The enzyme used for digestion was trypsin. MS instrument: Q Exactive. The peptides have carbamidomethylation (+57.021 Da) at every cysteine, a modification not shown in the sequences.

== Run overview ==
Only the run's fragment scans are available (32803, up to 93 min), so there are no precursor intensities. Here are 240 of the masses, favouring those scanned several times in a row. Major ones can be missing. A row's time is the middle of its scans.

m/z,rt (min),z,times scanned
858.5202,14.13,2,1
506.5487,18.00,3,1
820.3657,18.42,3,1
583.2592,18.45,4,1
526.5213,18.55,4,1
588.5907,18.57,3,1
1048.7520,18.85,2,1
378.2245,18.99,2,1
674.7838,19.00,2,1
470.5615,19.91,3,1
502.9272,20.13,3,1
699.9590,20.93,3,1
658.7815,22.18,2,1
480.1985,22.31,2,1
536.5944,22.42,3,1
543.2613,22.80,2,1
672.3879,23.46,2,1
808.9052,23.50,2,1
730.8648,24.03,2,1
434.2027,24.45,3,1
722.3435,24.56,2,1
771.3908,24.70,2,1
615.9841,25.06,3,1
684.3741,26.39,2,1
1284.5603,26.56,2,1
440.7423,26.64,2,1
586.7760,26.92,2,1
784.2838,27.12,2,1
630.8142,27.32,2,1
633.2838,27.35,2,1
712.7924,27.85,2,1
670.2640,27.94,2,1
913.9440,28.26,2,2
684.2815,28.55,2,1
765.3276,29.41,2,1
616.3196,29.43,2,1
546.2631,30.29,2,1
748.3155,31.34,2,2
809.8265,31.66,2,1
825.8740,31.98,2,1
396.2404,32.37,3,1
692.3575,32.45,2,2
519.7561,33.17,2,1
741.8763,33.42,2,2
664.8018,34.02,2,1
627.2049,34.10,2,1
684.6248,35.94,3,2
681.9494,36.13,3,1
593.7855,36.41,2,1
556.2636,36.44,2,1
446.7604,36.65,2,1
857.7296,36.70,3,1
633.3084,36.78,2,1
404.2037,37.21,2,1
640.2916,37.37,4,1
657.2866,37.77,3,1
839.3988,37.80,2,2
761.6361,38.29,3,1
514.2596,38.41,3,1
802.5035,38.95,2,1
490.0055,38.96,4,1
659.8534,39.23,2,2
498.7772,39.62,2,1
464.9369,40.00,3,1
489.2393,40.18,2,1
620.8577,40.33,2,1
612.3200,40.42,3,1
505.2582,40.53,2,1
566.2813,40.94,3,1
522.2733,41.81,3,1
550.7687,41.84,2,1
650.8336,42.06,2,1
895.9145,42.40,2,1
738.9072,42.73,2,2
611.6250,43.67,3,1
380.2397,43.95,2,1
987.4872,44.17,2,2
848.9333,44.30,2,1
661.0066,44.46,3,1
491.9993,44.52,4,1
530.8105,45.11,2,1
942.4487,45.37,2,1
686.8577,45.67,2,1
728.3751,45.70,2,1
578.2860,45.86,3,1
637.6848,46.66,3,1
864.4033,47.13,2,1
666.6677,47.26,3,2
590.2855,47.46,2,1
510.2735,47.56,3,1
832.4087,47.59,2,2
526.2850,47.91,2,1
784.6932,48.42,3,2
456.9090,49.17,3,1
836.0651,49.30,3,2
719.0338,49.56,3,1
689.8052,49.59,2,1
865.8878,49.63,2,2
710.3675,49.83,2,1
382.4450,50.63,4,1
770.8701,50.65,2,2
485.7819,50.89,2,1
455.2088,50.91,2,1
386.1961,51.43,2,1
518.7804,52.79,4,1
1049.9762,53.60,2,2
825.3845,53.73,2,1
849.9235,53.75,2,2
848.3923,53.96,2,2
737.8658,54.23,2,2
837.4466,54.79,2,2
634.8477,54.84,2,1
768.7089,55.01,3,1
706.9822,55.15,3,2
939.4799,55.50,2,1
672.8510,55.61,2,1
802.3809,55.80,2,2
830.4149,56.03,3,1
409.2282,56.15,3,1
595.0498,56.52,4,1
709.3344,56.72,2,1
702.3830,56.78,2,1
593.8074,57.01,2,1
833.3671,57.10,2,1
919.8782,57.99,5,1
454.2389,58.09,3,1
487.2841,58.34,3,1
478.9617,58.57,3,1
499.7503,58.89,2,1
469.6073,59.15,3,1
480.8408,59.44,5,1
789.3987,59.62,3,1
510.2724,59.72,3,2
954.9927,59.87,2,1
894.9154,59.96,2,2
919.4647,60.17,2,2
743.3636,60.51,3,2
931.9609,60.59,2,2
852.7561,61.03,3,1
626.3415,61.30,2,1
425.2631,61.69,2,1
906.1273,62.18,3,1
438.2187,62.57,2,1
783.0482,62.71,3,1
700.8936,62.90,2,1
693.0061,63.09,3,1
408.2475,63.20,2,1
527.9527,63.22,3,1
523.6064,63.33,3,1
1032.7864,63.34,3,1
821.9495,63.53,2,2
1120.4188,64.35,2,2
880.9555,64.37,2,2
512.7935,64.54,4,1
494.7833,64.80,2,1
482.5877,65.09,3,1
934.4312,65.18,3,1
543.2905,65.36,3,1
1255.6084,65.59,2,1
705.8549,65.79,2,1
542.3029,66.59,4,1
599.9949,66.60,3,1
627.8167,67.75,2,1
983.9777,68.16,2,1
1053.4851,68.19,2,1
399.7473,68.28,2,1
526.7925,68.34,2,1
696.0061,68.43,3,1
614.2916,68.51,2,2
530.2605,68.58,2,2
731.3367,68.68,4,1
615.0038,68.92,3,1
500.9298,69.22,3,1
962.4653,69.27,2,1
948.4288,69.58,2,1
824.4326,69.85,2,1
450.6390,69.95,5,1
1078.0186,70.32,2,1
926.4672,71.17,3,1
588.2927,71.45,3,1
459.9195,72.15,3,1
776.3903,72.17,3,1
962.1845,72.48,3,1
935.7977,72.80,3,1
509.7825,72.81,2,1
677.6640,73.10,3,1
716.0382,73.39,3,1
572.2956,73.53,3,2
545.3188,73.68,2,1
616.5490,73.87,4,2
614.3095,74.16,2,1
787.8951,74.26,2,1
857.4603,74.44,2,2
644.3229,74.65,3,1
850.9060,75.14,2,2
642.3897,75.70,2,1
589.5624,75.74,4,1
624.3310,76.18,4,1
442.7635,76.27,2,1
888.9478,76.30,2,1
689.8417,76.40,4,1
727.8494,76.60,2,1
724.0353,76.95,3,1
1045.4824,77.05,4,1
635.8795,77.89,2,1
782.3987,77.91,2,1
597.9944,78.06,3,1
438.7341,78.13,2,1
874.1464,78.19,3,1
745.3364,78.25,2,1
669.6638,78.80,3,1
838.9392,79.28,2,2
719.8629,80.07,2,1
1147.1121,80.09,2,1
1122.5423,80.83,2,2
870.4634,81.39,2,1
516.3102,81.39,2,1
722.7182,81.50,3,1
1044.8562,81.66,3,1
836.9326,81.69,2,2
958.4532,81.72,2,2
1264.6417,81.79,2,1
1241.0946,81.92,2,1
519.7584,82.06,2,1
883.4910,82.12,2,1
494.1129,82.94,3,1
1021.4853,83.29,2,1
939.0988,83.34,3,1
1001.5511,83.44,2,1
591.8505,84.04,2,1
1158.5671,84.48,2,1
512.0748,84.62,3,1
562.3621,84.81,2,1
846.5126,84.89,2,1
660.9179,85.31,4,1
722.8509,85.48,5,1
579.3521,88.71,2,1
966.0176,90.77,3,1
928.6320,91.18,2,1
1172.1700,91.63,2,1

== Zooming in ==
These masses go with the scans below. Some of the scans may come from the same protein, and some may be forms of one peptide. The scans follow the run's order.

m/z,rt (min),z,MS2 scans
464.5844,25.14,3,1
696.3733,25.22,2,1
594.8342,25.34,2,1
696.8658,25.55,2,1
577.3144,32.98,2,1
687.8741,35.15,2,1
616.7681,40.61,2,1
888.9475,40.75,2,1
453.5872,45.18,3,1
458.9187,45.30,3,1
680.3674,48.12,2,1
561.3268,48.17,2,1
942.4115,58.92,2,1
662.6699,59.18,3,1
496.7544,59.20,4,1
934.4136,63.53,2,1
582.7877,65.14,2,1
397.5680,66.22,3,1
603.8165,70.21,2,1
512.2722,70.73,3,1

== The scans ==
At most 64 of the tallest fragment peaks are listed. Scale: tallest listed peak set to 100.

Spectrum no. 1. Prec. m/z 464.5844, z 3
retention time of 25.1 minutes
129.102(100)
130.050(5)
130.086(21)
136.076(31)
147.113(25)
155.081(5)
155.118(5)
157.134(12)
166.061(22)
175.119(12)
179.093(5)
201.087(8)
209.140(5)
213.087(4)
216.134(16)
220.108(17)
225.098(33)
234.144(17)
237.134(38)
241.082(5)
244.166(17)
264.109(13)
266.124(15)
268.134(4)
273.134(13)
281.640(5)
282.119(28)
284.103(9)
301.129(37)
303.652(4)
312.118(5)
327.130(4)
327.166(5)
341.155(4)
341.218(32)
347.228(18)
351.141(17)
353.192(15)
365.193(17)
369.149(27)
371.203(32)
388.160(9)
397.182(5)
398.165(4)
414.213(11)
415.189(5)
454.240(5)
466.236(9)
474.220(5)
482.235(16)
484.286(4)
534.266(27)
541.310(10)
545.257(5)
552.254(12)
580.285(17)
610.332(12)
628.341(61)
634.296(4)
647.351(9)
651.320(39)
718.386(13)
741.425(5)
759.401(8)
Peak assignments: 129.102 is y1-H2O, 130.086 is y1-NH3, 147.113 is y1, 209.140 is a2, 237.134 is b2, 264.109 is internal SGH-H2O, 281.640 is b5-H2O 2+, 282.119 is internal SGH, 347.228 is y3, 365.193 is b3, 369.149 is internal SGHS, 466.236 is b4, 484.286 is y4, 541.310 is y5, 580.285 is b5, 610.332 is y6-H2O, 628.341 is y6, 634.296 is b6-NH3, 651.320 is b6, 741.425 is y7
Best candidate: VHQTNAISGHSLK (confident, 99%)

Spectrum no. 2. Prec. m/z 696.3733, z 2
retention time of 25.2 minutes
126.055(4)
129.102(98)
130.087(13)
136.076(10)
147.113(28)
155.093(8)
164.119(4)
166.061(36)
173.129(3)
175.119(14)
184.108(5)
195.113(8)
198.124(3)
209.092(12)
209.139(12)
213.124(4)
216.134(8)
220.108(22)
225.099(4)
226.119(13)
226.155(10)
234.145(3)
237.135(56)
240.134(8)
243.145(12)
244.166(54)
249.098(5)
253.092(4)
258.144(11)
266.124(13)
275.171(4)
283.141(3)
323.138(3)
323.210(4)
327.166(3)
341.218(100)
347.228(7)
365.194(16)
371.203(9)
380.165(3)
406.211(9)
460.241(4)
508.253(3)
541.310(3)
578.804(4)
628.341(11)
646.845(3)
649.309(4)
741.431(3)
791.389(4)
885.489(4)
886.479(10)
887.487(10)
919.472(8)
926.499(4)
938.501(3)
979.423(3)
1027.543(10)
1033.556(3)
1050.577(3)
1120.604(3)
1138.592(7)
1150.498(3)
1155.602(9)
Same neutral mass as scan 1, in a different charge state and at about the same time. Recurring here: that scan's b2, b3, y1, y3, y5, y6 and y7.
Peak assignments: 129.102 is y1-H2O, 130.087 is y1-NH3, 147.113 is y1, 209.139 is a2, 237.135 is b2, 240.134 is internal ISG-H2O, 258.144 is internal ISG, 347.228 is y3, 365.194 is b3, 541.310 is y5, 628.341 is y6, 646.845 is y12 2+, 741.431 is y7, 926.499 is y9, 1027.543 is y10, 1138.592 is y11-NH3, 1155.602 is y11
Best candidate: VHQTNAISGHSLK (confident, 98%)

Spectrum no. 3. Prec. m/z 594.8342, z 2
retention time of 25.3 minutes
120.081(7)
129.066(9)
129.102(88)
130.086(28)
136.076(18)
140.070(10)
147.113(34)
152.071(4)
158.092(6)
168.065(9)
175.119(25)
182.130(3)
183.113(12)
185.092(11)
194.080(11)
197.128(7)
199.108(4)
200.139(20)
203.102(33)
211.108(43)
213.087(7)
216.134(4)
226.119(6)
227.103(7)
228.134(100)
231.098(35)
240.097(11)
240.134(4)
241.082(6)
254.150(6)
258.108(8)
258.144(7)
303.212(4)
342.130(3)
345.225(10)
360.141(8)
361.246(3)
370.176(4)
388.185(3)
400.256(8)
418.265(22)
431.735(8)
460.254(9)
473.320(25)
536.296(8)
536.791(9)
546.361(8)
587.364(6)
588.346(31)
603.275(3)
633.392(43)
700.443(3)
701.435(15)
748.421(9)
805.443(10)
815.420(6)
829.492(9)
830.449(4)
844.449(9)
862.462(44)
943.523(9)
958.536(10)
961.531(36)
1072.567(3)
Peak assignments: 129.102 is y1-H2O, 130.086 is y1-NH3, 147.113 is y1, 200.139 is a2, 211.108 is b2-NH3, 216.134 is internal SK, 228.134 is b2, 361.246 is y3, 388.185 is internal GN[+0.9840]SK, 400.256 is y4-H2O, 418.265 is y4, 431.735 is y9 2+, 536.296 is y11-H2O 2+, 536.791 is y11-NH3 2+, 546.361 is y5, 633.392 is y6, 748.421 is y7, 805.443 is y8, 844.449 is y9-H2O, 862.462 is y9, 943.523 is y10-H2O, 961.531 is y10, 1072.567 is y11-NH3
Best candidate: VQVGGN[+0.9840]SKGTLK (confident, 99%)

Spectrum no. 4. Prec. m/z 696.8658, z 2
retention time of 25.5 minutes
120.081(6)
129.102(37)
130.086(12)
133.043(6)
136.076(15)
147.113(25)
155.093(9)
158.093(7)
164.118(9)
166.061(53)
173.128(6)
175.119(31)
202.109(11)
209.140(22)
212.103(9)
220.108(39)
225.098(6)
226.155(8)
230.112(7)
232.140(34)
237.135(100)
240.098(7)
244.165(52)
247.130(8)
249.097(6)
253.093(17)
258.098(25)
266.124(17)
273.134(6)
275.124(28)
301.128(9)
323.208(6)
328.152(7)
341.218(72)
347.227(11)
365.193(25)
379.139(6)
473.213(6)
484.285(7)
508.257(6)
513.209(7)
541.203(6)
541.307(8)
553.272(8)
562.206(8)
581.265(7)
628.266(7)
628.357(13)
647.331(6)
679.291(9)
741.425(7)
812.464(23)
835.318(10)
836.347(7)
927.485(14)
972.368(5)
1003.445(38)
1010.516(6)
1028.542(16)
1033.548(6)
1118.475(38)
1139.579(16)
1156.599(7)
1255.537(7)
Relative to scan 2, the neutral mass is about 0.99 Da heavier. Shared peaks include scan 2's b2, b3, y1, y3, y5 and y7. Moved by the same mass, divided by the ion's charge: that scan's y9 to 927.485, y10 to 1028.542, y11 to 1156.599, y12 2+ to 647.331.
Peak assignments: 129.102 is y1-H2O, 130.086 is y1-NH3, 147.113 is y1, 209.140 is a2, 237.135 is b2, 347.227 is y3, 365.193 is b3, 484.285 is y4, 541.307 is y5, 553.272 is a5, 581.265 is b5, 647.331 is y12 2+, 741.425 is y7, 812.464 is y8, 927.485 is y9, 1010.516 is y10-H2O, 1028.542 is y10, 1139.579 is y11-NH3, 1156.599 is y11
Best candidate: VHQTN[+0.9840]AISGHSLK (confident, 99%)

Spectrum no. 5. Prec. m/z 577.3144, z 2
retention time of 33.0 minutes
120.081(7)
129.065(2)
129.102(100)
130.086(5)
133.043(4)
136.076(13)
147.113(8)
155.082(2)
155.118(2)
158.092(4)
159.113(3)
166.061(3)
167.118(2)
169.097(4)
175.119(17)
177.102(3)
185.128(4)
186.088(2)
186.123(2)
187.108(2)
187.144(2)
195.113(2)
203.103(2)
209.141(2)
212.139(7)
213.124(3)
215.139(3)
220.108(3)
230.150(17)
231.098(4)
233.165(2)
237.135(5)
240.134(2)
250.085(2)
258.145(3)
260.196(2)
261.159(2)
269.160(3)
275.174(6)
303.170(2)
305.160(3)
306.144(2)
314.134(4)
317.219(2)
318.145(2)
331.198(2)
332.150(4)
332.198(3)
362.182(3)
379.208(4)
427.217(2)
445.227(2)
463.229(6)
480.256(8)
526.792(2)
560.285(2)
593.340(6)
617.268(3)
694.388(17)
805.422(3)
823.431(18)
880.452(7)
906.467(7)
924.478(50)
Peak assignments: 120.081 is imm(F), 158.092 is y1-NH3, 175.119 is y1, 187.144 is internal TI-CO, 203.103 is internal TE-CO, 212.139 is b2-H2O, 213.124 is b2-NH3, 215.139 is internal TI, 230.150 is b2, 231.098 is internal TE, 305.160 is y2-NH3, 306.144 is internal TGF, 331.198 is b3, 362.182 is y3-NH3, 379.208 is y3, 445.227 is internal TETI, 463.229 is y4-NH3, 480.256 is y4, 526.792 is y9 2+, 593.340 is y5, 694.388 is y6, 805.422 is y7-H2O, 823.431 is y7, 906.467 is y8-H2O, 924.478 is y8
Best candidate: TKTETITGFR (confident, 99%)

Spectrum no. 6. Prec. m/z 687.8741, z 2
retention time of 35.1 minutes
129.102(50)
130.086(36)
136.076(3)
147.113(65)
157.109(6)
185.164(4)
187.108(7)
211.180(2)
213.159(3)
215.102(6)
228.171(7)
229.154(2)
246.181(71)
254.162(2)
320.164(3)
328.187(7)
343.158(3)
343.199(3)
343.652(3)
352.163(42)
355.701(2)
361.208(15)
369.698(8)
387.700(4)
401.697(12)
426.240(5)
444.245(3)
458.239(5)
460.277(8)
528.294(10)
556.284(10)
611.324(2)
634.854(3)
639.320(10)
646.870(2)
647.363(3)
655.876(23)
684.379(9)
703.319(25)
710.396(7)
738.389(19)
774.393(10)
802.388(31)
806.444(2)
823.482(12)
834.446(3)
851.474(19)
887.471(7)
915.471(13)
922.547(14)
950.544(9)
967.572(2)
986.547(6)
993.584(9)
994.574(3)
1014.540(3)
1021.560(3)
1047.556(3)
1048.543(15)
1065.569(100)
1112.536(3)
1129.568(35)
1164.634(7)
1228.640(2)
Peak assignments: 129.102 is y1-H2O, 130.086 is y1-NH3, 147.113 is y1, 185.164 is internal VI-CO, 187.108 is internal VD-CO, 213.159 is internal VI, 215.102 is internal VD, 228.171 is y2-H2O, 229.154 is y2-NH3, 246.181 is y2, 254.162 is b2, 328.187 is internal IVD, 343.158 is b6-H2O 2+, 343.199 is y3-H2O, 343.652 is b6-NH3 2+, 352.163 is b6 2+, 361.208 is y3, 401.697 is b7 2+, 458.239 is b8 2+, 460.277 is y4, 556.284 is b5, 639.320 is b6-CH4SO, 655.876 is precursor-CH4SO 2+, 703.319 is b6, 738.389 is b7-CH4SO, 774.393 is a7, 802.388 is b7, 851.474 is b8-CH4SO, 887.471 is a8, 915.471 is b8, 950.544 is b9-CH4SO, 986.547 is a9, 1014.540 is b9, 1065.569 is b10-CH4SO, 1112.536 is b10-NH3, 1129.568 is b10, 1164.634 is b11-CH4SO, 1228.640 is b11
Best candidate: RPTSNM[+15.9949]VIVDVK (confident, 99%)

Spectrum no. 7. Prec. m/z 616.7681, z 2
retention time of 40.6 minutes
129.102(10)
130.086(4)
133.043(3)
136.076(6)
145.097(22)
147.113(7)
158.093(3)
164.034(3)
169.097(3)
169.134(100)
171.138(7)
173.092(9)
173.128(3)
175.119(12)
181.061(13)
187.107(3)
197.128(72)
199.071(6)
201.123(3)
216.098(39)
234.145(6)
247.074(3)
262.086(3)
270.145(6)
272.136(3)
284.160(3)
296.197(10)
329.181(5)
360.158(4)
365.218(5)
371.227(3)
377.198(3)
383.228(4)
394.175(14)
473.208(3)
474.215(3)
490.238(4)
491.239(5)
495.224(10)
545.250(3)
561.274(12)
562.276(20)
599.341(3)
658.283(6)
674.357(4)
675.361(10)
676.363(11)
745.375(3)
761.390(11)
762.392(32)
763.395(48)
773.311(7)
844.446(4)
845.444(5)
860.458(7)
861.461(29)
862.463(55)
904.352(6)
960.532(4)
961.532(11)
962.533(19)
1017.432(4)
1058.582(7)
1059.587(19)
Peak assignments: 129.102 is y1-H2O, 130.086 is y1-NH3, 133.043 is imm(C(cam)), 136.076 is imm(Y), 147.113 is y1, 199.071 is b2-NH3, 216.098 is b2, 234.145 is y2, 329.181 is b3, 394.175 is y3, 495.224 is y4, 658.283 is y5, 773.311 is y6, 904.352 is y7, 1017.432 is y8
Best candidate: SQLMDYTCSK (confident, 99%)

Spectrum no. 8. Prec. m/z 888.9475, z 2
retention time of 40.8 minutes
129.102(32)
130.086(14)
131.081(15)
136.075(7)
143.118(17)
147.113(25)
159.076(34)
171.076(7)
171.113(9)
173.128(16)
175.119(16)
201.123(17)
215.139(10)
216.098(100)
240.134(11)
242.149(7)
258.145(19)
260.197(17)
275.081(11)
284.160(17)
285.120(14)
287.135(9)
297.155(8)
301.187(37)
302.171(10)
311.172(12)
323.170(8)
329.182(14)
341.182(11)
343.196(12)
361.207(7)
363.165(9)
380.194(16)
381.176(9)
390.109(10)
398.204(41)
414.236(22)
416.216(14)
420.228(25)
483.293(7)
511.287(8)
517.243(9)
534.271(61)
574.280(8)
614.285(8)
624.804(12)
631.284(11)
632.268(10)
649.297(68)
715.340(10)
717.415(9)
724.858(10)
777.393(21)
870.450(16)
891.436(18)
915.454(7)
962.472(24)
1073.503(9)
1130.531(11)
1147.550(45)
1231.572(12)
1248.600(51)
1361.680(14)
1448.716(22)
Peak assignments: 129.102 is y1-H2O, 130.086 is y1-NH3, 131.081 is a2, 143.118 is internal GL-CO, 147.113 is y1, 159.076 is b2, 171.113 is internal GL, 173.128 is internal LS-CO, 201.123 is internal LS, 215.139 is internal LT, 216.098 is b3, 240.134 is internal GLS-H2O, 242.149 is internal AGL, 258.145 is internal GLS, 260.197 is y2, 275.081 is internal NC, 284.160 is internal SLT-H2O, 287.135 is internal TGQ, 301.187 is a4, 302.171 is internal SLT, 311.172 is b4-H2O, 329.182 is b4, 390.109 is internal N[+0.9840]NC, 398.204 is b5-H2O, 416.216 is b5, 420.228 is y3, 511.287 is b6-H2O, 517.243 is y4-NH3, 534.271 is y4, 574.280 is y10 2+, 624.804 is y11 2+, 632.268 is y5-NH3, 649.297 is y5, 724.858 is y13 2+, 777.393 is y6, 891.436 is y7, 962.472 is y8, 1073.503 is y9-NH3, 1130.531 is y10-NH3, 1147.550 is y10, 1231.572 is y11-NH3, 1248.600 is y11, 1361.680 is y12, 1448.716 is y13
Best candidate: SAGLSLTGQANKN[+0.9840]NCLK (probable, 95%)

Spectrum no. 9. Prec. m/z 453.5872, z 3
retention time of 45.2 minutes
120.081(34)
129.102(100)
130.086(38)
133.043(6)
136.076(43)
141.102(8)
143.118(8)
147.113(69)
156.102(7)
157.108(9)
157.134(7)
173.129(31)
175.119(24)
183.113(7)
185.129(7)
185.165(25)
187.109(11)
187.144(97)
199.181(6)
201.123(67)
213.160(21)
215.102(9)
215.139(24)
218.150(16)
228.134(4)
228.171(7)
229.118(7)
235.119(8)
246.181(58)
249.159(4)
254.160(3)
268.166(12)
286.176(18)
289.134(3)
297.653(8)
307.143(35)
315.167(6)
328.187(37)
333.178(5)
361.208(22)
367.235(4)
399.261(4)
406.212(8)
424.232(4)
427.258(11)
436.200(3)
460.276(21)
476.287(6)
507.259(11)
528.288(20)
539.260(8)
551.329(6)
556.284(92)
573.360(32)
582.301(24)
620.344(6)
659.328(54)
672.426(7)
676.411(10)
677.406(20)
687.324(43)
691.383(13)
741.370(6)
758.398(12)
Compared with scan 6, this peptide measures about 15.99 Da lighter. Shared peaks include scan 6's b2, b5, y1, y2, y3 and y4. Moved by the same mass: scan 6's b6 to 687.324.
Peak assignments: 129.102 is y1-H2O, 130.086 is y1-NH3, 147.113 is y1, 228.171 is y2-H2O, 246.181 is y2, 254.160 is b2, 328.187 is internal IVD, 361.208 is y3, 424.232 is b4-H2O, 427.258 is internal VIVD, 460.276 is y4, 528.288 is a5, 539.260 is b5-NH3, 556.284 is b5, 573.360 is y5, 659.328 is a6, 672.426 is y6, 687.324 is b6
Best candidate: RPTSNMVIVDVK (confident, 99%)

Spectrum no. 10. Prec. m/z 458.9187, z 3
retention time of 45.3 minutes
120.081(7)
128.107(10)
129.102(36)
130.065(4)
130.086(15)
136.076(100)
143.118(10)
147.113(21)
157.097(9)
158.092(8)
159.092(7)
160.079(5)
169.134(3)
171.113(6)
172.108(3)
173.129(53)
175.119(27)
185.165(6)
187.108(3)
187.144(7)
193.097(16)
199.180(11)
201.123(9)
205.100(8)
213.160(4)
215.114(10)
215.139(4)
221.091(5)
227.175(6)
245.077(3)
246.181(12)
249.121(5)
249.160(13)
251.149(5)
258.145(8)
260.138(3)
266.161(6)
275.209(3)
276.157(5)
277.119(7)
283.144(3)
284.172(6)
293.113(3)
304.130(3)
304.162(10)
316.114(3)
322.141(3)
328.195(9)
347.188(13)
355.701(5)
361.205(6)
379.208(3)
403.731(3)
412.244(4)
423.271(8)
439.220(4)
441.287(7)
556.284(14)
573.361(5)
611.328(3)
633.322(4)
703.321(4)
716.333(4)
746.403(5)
Same neutral mass as scan 6, in a different charge state, but 10 min later. Recurring here: that scan's b5, b6, y1, y2 and y3.
Peak assignments: 129.102 is y1-H2O, 130.086 is y1-NH3, 147.113 is y1, 246.181 is y2, 361.205 is y3, 556.284 is b5, 573.361 is y5, 703.321 is b6
Best candidate: RPTSNM[+15.9949]VIVDVK (probable, 90%)

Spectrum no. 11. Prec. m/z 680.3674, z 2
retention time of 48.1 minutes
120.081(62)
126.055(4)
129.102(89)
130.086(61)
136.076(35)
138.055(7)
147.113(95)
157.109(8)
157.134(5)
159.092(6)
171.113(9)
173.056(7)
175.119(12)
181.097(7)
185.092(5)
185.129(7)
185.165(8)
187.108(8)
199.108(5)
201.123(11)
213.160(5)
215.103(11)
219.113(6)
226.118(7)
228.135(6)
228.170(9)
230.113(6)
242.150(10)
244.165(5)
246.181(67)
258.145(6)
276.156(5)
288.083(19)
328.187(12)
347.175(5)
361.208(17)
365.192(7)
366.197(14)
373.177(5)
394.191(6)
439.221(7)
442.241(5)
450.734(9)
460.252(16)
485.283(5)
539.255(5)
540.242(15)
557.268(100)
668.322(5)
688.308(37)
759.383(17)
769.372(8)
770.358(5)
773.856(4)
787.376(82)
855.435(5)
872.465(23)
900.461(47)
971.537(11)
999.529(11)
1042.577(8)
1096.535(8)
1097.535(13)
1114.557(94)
Compared with scan 9, this peptide measures about 0.98 Da heavier. Recurring here: that scan's y1, y2 and y3. Moved by the same mass: that scan's b5 to 557.268, b6 to 688.308.
Peak assignments: 129.102 is y1-H2O, 130.086 is y1-NH3, 147.113 is y1, 171.113 is internal PT-CO, 181.097 is internal PT-H2O, 185.165 is internal VI-CO, 187.108 is internal VD-CO, 199.108 is internal PT, 213.160 is internal VI, 215.103 is internal VD, 228.170 is y2-H2O, 246.181 is y2, 328.187 is internal IVD, 361.208 is y3, 394.191 is b7 2+, 442.241 is b4, 450.734 is b8 2+, 539.255 is b5-H2O, 540.242 is b5-NH3, 557.268 is b5, 688.308 is b6, 759.383 is a7, 769.372 is b7-H2O, 770.358 is b7-NH3, 787.376 is b7, 872.465 is a8, 900.461 is b8, 971.537 is a9, 999.529 is b9, 1096.535 is b10-H2O, 1097.535 is b10-NH3, 1114.557 is b10
Best candidate: RPTSN[+0.9840]MVIVDVK (confident, 98%)

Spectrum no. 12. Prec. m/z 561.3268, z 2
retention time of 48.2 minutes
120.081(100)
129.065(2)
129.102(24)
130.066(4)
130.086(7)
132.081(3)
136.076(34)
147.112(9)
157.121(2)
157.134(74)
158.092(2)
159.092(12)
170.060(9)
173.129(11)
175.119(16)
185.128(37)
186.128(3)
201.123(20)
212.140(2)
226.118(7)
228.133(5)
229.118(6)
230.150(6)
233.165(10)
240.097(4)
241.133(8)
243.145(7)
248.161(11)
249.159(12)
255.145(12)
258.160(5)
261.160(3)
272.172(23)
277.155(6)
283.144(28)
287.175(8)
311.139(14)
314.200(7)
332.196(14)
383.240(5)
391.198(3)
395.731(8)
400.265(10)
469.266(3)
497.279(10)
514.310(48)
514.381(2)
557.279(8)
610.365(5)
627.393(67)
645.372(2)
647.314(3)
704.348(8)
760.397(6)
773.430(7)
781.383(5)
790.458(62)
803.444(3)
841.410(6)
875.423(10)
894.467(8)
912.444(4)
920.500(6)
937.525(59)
Peak assignments: 120.081 is imm(F), 136.076 is imm(Y), 157.134 is a2, 158.092 is y1-NH3, 175.119 is y1, 185.128 is b2, 228.133 is internal IN, 233.165 is internal LF-CO, 243.145 is internal NK, 249.159 is internal YI-CO, 255.145 is y2-NH3, 261.160 is internal LF, 272.172 is y2, 277.155 is internal YI, 283.144 is internal FY-CO, 311.139 is internal FY, 314.200 is y5 2+, 332.196 is b3, 383.240 is y3-NH3, 391.198 is internal YIN, 395.731 is y6 2+, 400.265 is y3, 469.266 is y7 2+, 497.279 is y4-NH3, 514.310 is y4, 610.365 is y5-NH3, 627.393 is y5, 773.430 is y6-NH3, 790.458 is y6, 920.500 is y7-NH3, 937.525 is y7
Best candidate: ALFYINKPR (confident, 99%)

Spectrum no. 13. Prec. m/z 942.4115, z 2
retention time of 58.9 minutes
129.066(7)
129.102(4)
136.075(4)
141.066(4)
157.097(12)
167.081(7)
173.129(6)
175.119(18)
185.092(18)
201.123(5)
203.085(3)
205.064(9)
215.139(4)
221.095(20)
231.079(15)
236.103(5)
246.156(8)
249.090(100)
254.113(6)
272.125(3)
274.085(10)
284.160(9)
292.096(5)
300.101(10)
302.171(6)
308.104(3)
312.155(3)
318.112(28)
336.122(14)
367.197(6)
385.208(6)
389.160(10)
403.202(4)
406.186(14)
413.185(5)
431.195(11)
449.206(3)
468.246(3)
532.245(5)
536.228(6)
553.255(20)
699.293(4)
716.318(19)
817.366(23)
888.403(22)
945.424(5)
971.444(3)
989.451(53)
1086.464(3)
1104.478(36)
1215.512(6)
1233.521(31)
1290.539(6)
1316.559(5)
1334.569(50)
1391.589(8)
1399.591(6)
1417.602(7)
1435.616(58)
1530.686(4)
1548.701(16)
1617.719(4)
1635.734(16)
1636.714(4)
Peak assignments: 136.075 is imm(Y), 173.129 is internal SL-CO, 175.119 is y1, 185.092 is b2-CH4SO, 201.123 is internal SL, 215.139 is internal LT, 221.095 is a2, 231.079 is b2-H2O, 246.156 is y2, 249.090 is b2, 272.125 is b3-CH4SO, 284.160 is internal TSL-H2O, 302.171 is internal TSL, 318.112 is b3-H2O, 336.122 is b3, 385.208 is b4-CH4SO, 389.160 is y3-NH3, 406.186 is y3, 431.195 is b4-H2O, 449.206 is b4, 532.245 is b5-H2O, 536.228 is y4-NH3, 553.255 is y4, 699.293 is y5-NH3, 716.318 is y5, 817.366 is y6, 888.403 is y7, 971.444 is y8-H2O, 989.451 is y8, 1086.464 is y9-H2O, 1104.478 is y9, 1215.512 is y10-H2O, 1233.521 is y10, 1316.559 is y11-H2O, 1334.569 is y11, 1417.602 is y12-H2O, 1435.616 is y12, 1530.686 is y13-H2O, 1548.701 is y13, 1617.719 is y14-H2O, 1635.734 is y14
Best candidate: M[+15.9949]TSLTTEDTATYFCAR (confident, 99%)

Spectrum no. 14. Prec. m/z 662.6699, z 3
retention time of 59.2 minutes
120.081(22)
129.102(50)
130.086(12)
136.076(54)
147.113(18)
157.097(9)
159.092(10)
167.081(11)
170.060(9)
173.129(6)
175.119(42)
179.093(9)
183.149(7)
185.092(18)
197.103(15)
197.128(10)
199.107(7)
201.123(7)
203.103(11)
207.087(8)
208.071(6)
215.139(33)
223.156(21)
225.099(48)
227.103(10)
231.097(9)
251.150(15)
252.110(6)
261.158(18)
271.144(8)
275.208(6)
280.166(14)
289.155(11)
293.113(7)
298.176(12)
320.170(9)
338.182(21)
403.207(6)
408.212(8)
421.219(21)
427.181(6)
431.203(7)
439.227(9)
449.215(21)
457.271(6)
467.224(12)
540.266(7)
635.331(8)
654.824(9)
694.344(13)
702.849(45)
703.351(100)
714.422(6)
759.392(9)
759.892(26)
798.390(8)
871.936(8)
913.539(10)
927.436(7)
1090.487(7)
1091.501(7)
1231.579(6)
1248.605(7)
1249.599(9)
Peak assignments: 136.076 is imm(Y), 175.119 is y1, 215.139 is a2, 280.166 is internal LPS-H2O, 298.176 is internal LPS, 320.170 is internal LSH-H2O, 338.182 is internal LSH, 408.212 is y6 2+, 439.227 is a4, 449.215 is b4-H2O, 467.224 is b4, 635.331 is y5-NH3, 702.849 is y11 2+, 703.351 is y11 2+ isotope, 759.392 is y12 2+, 759.892 is y12 2+ isotope, 798.390 is y6-NH3, 927.436 is y7-NH3, 1090.487 is y8-NH3
Best candidate: ELSHLPSLYEYSAYRR picked at isotope +2 (probable, 90%)

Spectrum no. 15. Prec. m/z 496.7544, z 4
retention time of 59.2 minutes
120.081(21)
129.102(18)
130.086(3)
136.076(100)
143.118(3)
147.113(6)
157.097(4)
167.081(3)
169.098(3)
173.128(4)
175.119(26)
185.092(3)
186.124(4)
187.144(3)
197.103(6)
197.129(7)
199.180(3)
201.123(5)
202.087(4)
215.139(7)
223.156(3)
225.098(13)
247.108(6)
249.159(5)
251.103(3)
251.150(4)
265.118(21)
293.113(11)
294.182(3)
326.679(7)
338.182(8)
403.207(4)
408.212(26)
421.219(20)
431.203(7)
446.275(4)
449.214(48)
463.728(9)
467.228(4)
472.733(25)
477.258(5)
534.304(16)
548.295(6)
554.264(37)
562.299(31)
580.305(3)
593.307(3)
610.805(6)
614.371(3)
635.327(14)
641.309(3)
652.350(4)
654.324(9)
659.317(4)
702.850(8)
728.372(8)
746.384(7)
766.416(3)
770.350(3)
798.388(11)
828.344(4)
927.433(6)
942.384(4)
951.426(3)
Peak assignments: 136.076 is imm(Y), 157.097 is internal PS-CO, 167.081 is internal PS-H2O, 173.128 is internal LS-CO, 175.119 is y1, 185.092 is internal PS, 197.103 is internal SH-CO, 201.123 is internal LS, 215.139 is a2, 223.156 is internal HL-CO, 225.098 is internal SH, 251.103 is internal YS, 251.150 is internal HL, 265.118 is internal YE-CO, 293.113 is internal YE, 326.679 is y5 2+, 338.182 is internal LSH, 408.212 is y6 2+, 449.214 is b4-H2O, 463.728 is y7-H2O 2+, 467.228 is b4, 472.733 is y7 2+, 477.258 is y3-NH3, 548.295 is y4-NH3, 554.264 is y8 2+, 562.299 is b5-H2O, 580.305 is b5, 610.805 is y9 2+, 635.327 is y5-NH3, 652.350 is y5, 654.324 is y10 2+, 702.850 is y11 2+, 746.384 is b7-H2O, 798.388 is y6-NH3, 927.433 is y7-NH3
Best candidate: ELSHLPSLYEYSAYRR (confident, 99%)

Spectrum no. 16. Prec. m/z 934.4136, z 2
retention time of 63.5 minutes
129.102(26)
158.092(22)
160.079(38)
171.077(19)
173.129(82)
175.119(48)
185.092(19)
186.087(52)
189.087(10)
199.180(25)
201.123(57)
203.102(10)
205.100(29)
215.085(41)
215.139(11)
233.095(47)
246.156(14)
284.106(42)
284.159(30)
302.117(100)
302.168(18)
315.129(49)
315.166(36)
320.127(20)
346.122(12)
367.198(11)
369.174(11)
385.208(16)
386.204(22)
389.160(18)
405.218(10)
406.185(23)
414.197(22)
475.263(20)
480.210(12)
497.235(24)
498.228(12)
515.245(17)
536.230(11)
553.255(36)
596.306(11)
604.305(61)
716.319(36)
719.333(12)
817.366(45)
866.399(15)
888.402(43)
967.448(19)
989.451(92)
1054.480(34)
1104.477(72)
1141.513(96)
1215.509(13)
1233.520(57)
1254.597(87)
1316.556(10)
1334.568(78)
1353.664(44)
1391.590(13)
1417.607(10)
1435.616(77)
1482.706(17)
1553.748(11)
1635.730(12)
Relative to scan 13, the neutral mass is about 16.00 Da lighter. Shared peaks include scan 13's y6, y7, y8, y9, y10, y11, y12 and y14. Moved by the same mass: scan 13's b2 to 233.095, b3 to 320.127.
Peak assignments: 158.092 is y1-NH3, 171.077 is internal TS-H2O, 175.119 is y1, 185.092 is internal TT-H2O, 189.087 is internal TS, 203.102 is internal TT, 205.100 is a2, 215.085 is b2-H2O, 215.139 is internal LT, 233.095 is b2, 246.156 is y2, 284.159 is internal TSL-H2O, 302.117 is b3-H2O, 302.168 is internal TSL, 320.127 is b3, 346.122 is internal TED, 389.160 is y3-NH3, 406.185 is y3, 536.230 is y4-NH3, 553.255 is y4, 716.319 is y5, 817.366 is y6, 888.402 is y7, 989.451 is y8, 1104.477 is y9, 1215.509 is y10-H2O, 1233.520 is y10, 1316.556 is y11-H2O, 1334.568 is y11, 1417.607 is y12-H2O, 1435.616 is y12, 1635.730 is y14
Best candidate: MTSLTTEDTATYFCAR (confident, 99%)
Likely also present: TVNAEVISSTFDEQATR, charge 2, m/z 934.46; its peaks: 201.123 is b2, 315.166 is b3, 386.204 is b4, 475.263 is y4, 515.245 is b5, 604.305 is y5, 719.333 is y6, 866.399 is y7, 967.448 is y8, 1054.480 is y9, 1141.513 is y10, 1254.597 is y11, 1353.664 is y12, 1482.706 is y13, 1553.748 is y14

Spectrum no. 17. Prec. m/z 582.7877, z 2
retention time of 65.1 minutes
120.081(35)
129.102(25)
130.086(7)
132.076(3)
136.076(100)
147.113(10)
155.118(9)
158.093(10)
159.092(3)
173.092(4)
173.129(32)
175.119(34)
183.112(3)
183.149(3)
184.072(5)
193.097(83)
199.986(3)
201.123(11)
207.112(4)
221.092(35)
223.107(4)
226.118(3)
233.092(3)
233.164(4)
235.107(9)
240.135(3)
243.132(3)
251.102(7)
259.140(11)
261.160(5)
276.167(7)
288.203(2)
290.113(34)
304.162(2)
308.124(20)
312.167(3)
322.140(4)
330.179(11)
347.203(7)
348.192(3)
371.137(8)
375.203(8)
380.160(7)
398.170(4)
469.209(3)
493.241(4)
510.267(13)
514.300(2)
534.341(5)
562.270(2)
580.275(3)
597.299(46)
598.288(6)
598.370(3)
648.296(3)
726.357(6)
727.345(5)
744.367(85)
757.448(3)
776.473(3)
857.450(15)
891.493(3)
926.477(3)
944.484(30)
Peak assignments: 120.081 is imm(F), 136.076 is imm(Y), 158.093 is y1-NH3, 173.092 is internal AT, 173.129 is internal SI-CO, 175.119 is y1, 183.112 is internal SI-H2O, 193.097 is a2, 201.123 is internal SI, 207.112 is internal FS-CO, 221.092 is b2, 223.107 is internal YS-CO, 233.092 is internal YS-H2O, 233.164 is internal IF-CO, 235.107 is internal FS, 251.102 is internal YS, 259.140 is y2-NH3, 261.160 is internal IF, 276.167 is y2, 290.113 is b3-H2O, 308.124 is b3, 322.140 is internal SYA, 330.179 is y3-NH3, 347.203 is y3, 348.192 is internal SIF, 380.160 is internal FSY-H2O, 398.170 is internal FSY, 469.209 is internal FSYA, 493.241 is y4-NH3, 510.267 is y4, 580.275 is y5-NH3, 597.299 is y5, 726.357 is y6-H2O, 727.345 is y6-NH3, 744.367 is y6, 857.450 is y7, 926.477 is y8-H2O, 944.484 is y8
Best candidate: GYSIFSYATR (confident, 99%)

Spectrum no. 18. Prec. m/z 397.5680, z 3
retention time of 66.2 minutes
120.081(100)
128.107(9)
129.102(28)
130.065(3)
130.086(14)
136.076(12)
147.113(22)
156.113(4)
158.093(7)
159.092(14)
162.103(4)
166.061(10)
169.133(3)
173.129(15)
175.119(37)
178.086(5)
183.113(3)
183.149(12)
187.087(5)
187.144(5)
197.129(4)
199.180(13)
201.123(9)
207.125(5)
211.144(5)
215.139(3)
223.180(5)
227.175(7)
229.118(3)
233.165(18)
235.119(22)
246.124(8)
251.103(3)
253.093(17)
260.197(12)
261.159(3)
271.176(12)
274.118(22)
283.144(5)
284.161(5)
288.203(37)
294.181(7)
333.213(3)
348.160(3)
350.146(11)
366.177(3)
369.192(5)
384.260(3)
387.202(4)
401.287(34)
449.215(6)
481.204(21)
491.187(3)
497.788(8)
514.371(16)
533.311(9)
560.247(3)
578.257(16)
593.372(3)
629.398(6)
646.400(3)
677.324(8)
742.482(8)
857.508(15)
Peak assignments: 158.093 is y1-NH3, 169.133 is a2, 175.119 is y1, 197.129 is b2, 271.176 is y2-NH3, 288.203 is y2, 350.146 is internal PHD, 366.177 is internal HDL, 384.260 is y3-NH3, 401.287 is y3, 449.215 is b4, 481.204 is internal HDLD, 497.788 is y8 2+, 514.371 is y4, 578.257 is internal PHDLD, 629.398 is y5, 677.324 is b6, 742.482 is y6, 857.508 is y7
Best candidate: VPHDLDILLR (confident, 99%)

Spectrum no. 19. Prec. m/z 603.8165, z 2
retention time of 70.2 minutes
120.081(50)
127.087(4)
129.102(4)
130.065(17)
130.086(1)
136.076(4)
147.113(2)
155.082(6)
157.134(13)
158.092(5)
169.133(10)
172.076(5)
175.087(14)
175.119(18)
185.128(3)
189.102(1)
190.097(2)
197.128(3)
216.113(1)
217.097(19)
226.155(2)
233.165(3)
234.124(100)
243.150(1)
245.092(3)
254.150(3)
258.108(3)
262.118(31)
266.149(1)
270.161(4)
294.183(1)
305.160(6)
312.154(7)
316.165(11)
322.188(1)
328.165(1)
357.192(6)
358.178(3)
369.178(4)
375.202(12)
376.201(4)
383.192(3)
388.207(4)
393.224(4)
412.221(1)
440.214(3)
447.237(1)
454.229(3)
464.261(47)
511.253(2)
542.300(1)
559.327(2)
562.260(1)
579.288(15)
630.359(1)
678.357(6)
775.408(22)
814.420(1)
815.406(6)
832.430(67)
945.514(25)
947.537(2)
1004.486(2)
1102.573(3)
Peak assignments: 120.081 is imm(F), 127.087 is internal GP-CO, 155.082 is internal GP, 158.092 is y1-NH3, 169.133 is internal PV-CO, 175.119 is y1, 197.128 is internal PV, 234.124 is a2, 245.092 is b2-NH3, 254.150 is internal GPV, 258.108 is internal DAA, 262.118 is b2, 305.160 is y2-NH3, 312.154 is internal PVD, 322.188 is y2, 357.192 is b3-H2O, 358.178 is b3-NH3, 369.178 is internal GPVD, 375.202 is b3, 376.201 is y3-NH3, 383.192 is internal PVDA, 388.207 is y7 2+, 393.224 is y3, 447.237 is y4-NH3, 454.229 is internal PVDAA, 464.261 is y4, 562.260 is y5-NH3, 579.288 is y5, 678.357 is y6, 775.408 is y7, 815.406 is y8-NH3, 832.430 is y8, 945.514 is y9
Best candidate: NFIGPVDAAFR (confident, 99%)

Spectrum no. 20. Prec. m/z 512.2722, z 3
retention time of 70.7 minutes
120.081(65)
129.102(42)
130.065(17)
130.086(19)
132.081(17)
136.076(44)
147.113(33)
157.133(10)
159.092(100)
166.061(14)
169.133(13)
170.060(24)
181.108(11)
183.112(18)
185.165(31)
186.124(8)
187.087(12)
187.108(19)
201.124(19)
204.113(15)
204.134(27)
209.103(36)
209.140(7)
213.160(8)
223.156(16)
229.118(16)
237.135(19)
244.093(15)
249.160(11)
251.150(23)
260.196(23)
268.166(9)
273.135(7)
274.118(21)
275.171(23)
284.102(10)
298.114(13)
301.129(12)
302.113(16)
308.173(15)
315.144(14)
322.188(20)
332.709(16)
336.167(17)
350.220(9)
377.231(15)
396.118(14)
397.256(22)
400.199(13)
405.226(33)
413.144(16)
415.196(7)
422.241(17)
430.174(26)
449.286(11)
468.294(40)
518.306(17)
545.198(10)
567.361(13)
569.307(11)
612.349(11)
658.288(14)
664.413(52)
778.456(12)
Peak assignments: 129.102 is y1-H2O, 130.086 is y1-NH3, 147.113 is y1, 159.092 is imm(W), 201.124 is a2, 229.118 is b2, 260.196 is y2, 268.166 is internal PVA, 308.173 is internal VAH, 322.188 is internal AHI, 332.709 is y6 2+, 397.256 is y3, 405.226 is internal PVAH, 415.196 is b3, 430.174 is internal DWQ, 468.294 is y4, 518.306 is internal PVAHI, 545.198 is internal DWQD, 567.361 is y5, 658.288 is b5, 664.413 is y6, 778.456 is y7
Best candidate: LDWQDVNPVAHIK (confident, 99%)

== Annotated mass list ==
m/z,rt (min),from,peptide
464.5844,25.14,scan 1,VHQTNAISGHSLK
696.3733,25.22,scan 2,VHQTNAISGHSLK
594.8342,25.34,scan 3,VQVGGN[+0.9840]SKGTLK
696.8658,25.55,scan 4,VHQTN[+0.9840]AISGHSLK
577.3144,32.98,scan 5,TKTETITGFR
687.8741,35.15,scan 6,RPTSNM[+15.9949]VIVDVK
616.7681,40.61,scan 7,SQLMDYTCSK
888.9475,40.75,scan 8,SAGLSLTGQANKN[+0.9840]NCLK
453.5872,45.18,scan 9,RPTSNMVIVDVK
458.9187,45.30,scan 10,RPTSNM[+15.9949]VIVDVK
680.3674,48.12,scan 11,RPTSN[+0.9840]MVIVDVK
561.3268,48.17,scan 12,ALFYINKPR
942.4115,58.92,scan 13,M[+15.9949]TSLTTEDTATYFCAR
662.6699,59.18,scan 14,ELSHLPSLYEYSAYRR picked at isotope +2
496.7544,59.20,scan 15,ELSHLPSLYEYSAYRR
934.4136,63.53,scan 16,MTSLTTEDTATYFCAR
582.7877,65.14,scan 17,GYSIFSYATR
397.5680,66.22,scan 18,VPHDLDILLR
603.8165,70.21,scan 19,NFIGPVDAAFR
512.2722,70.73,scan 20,LDWQDVNPVAHIK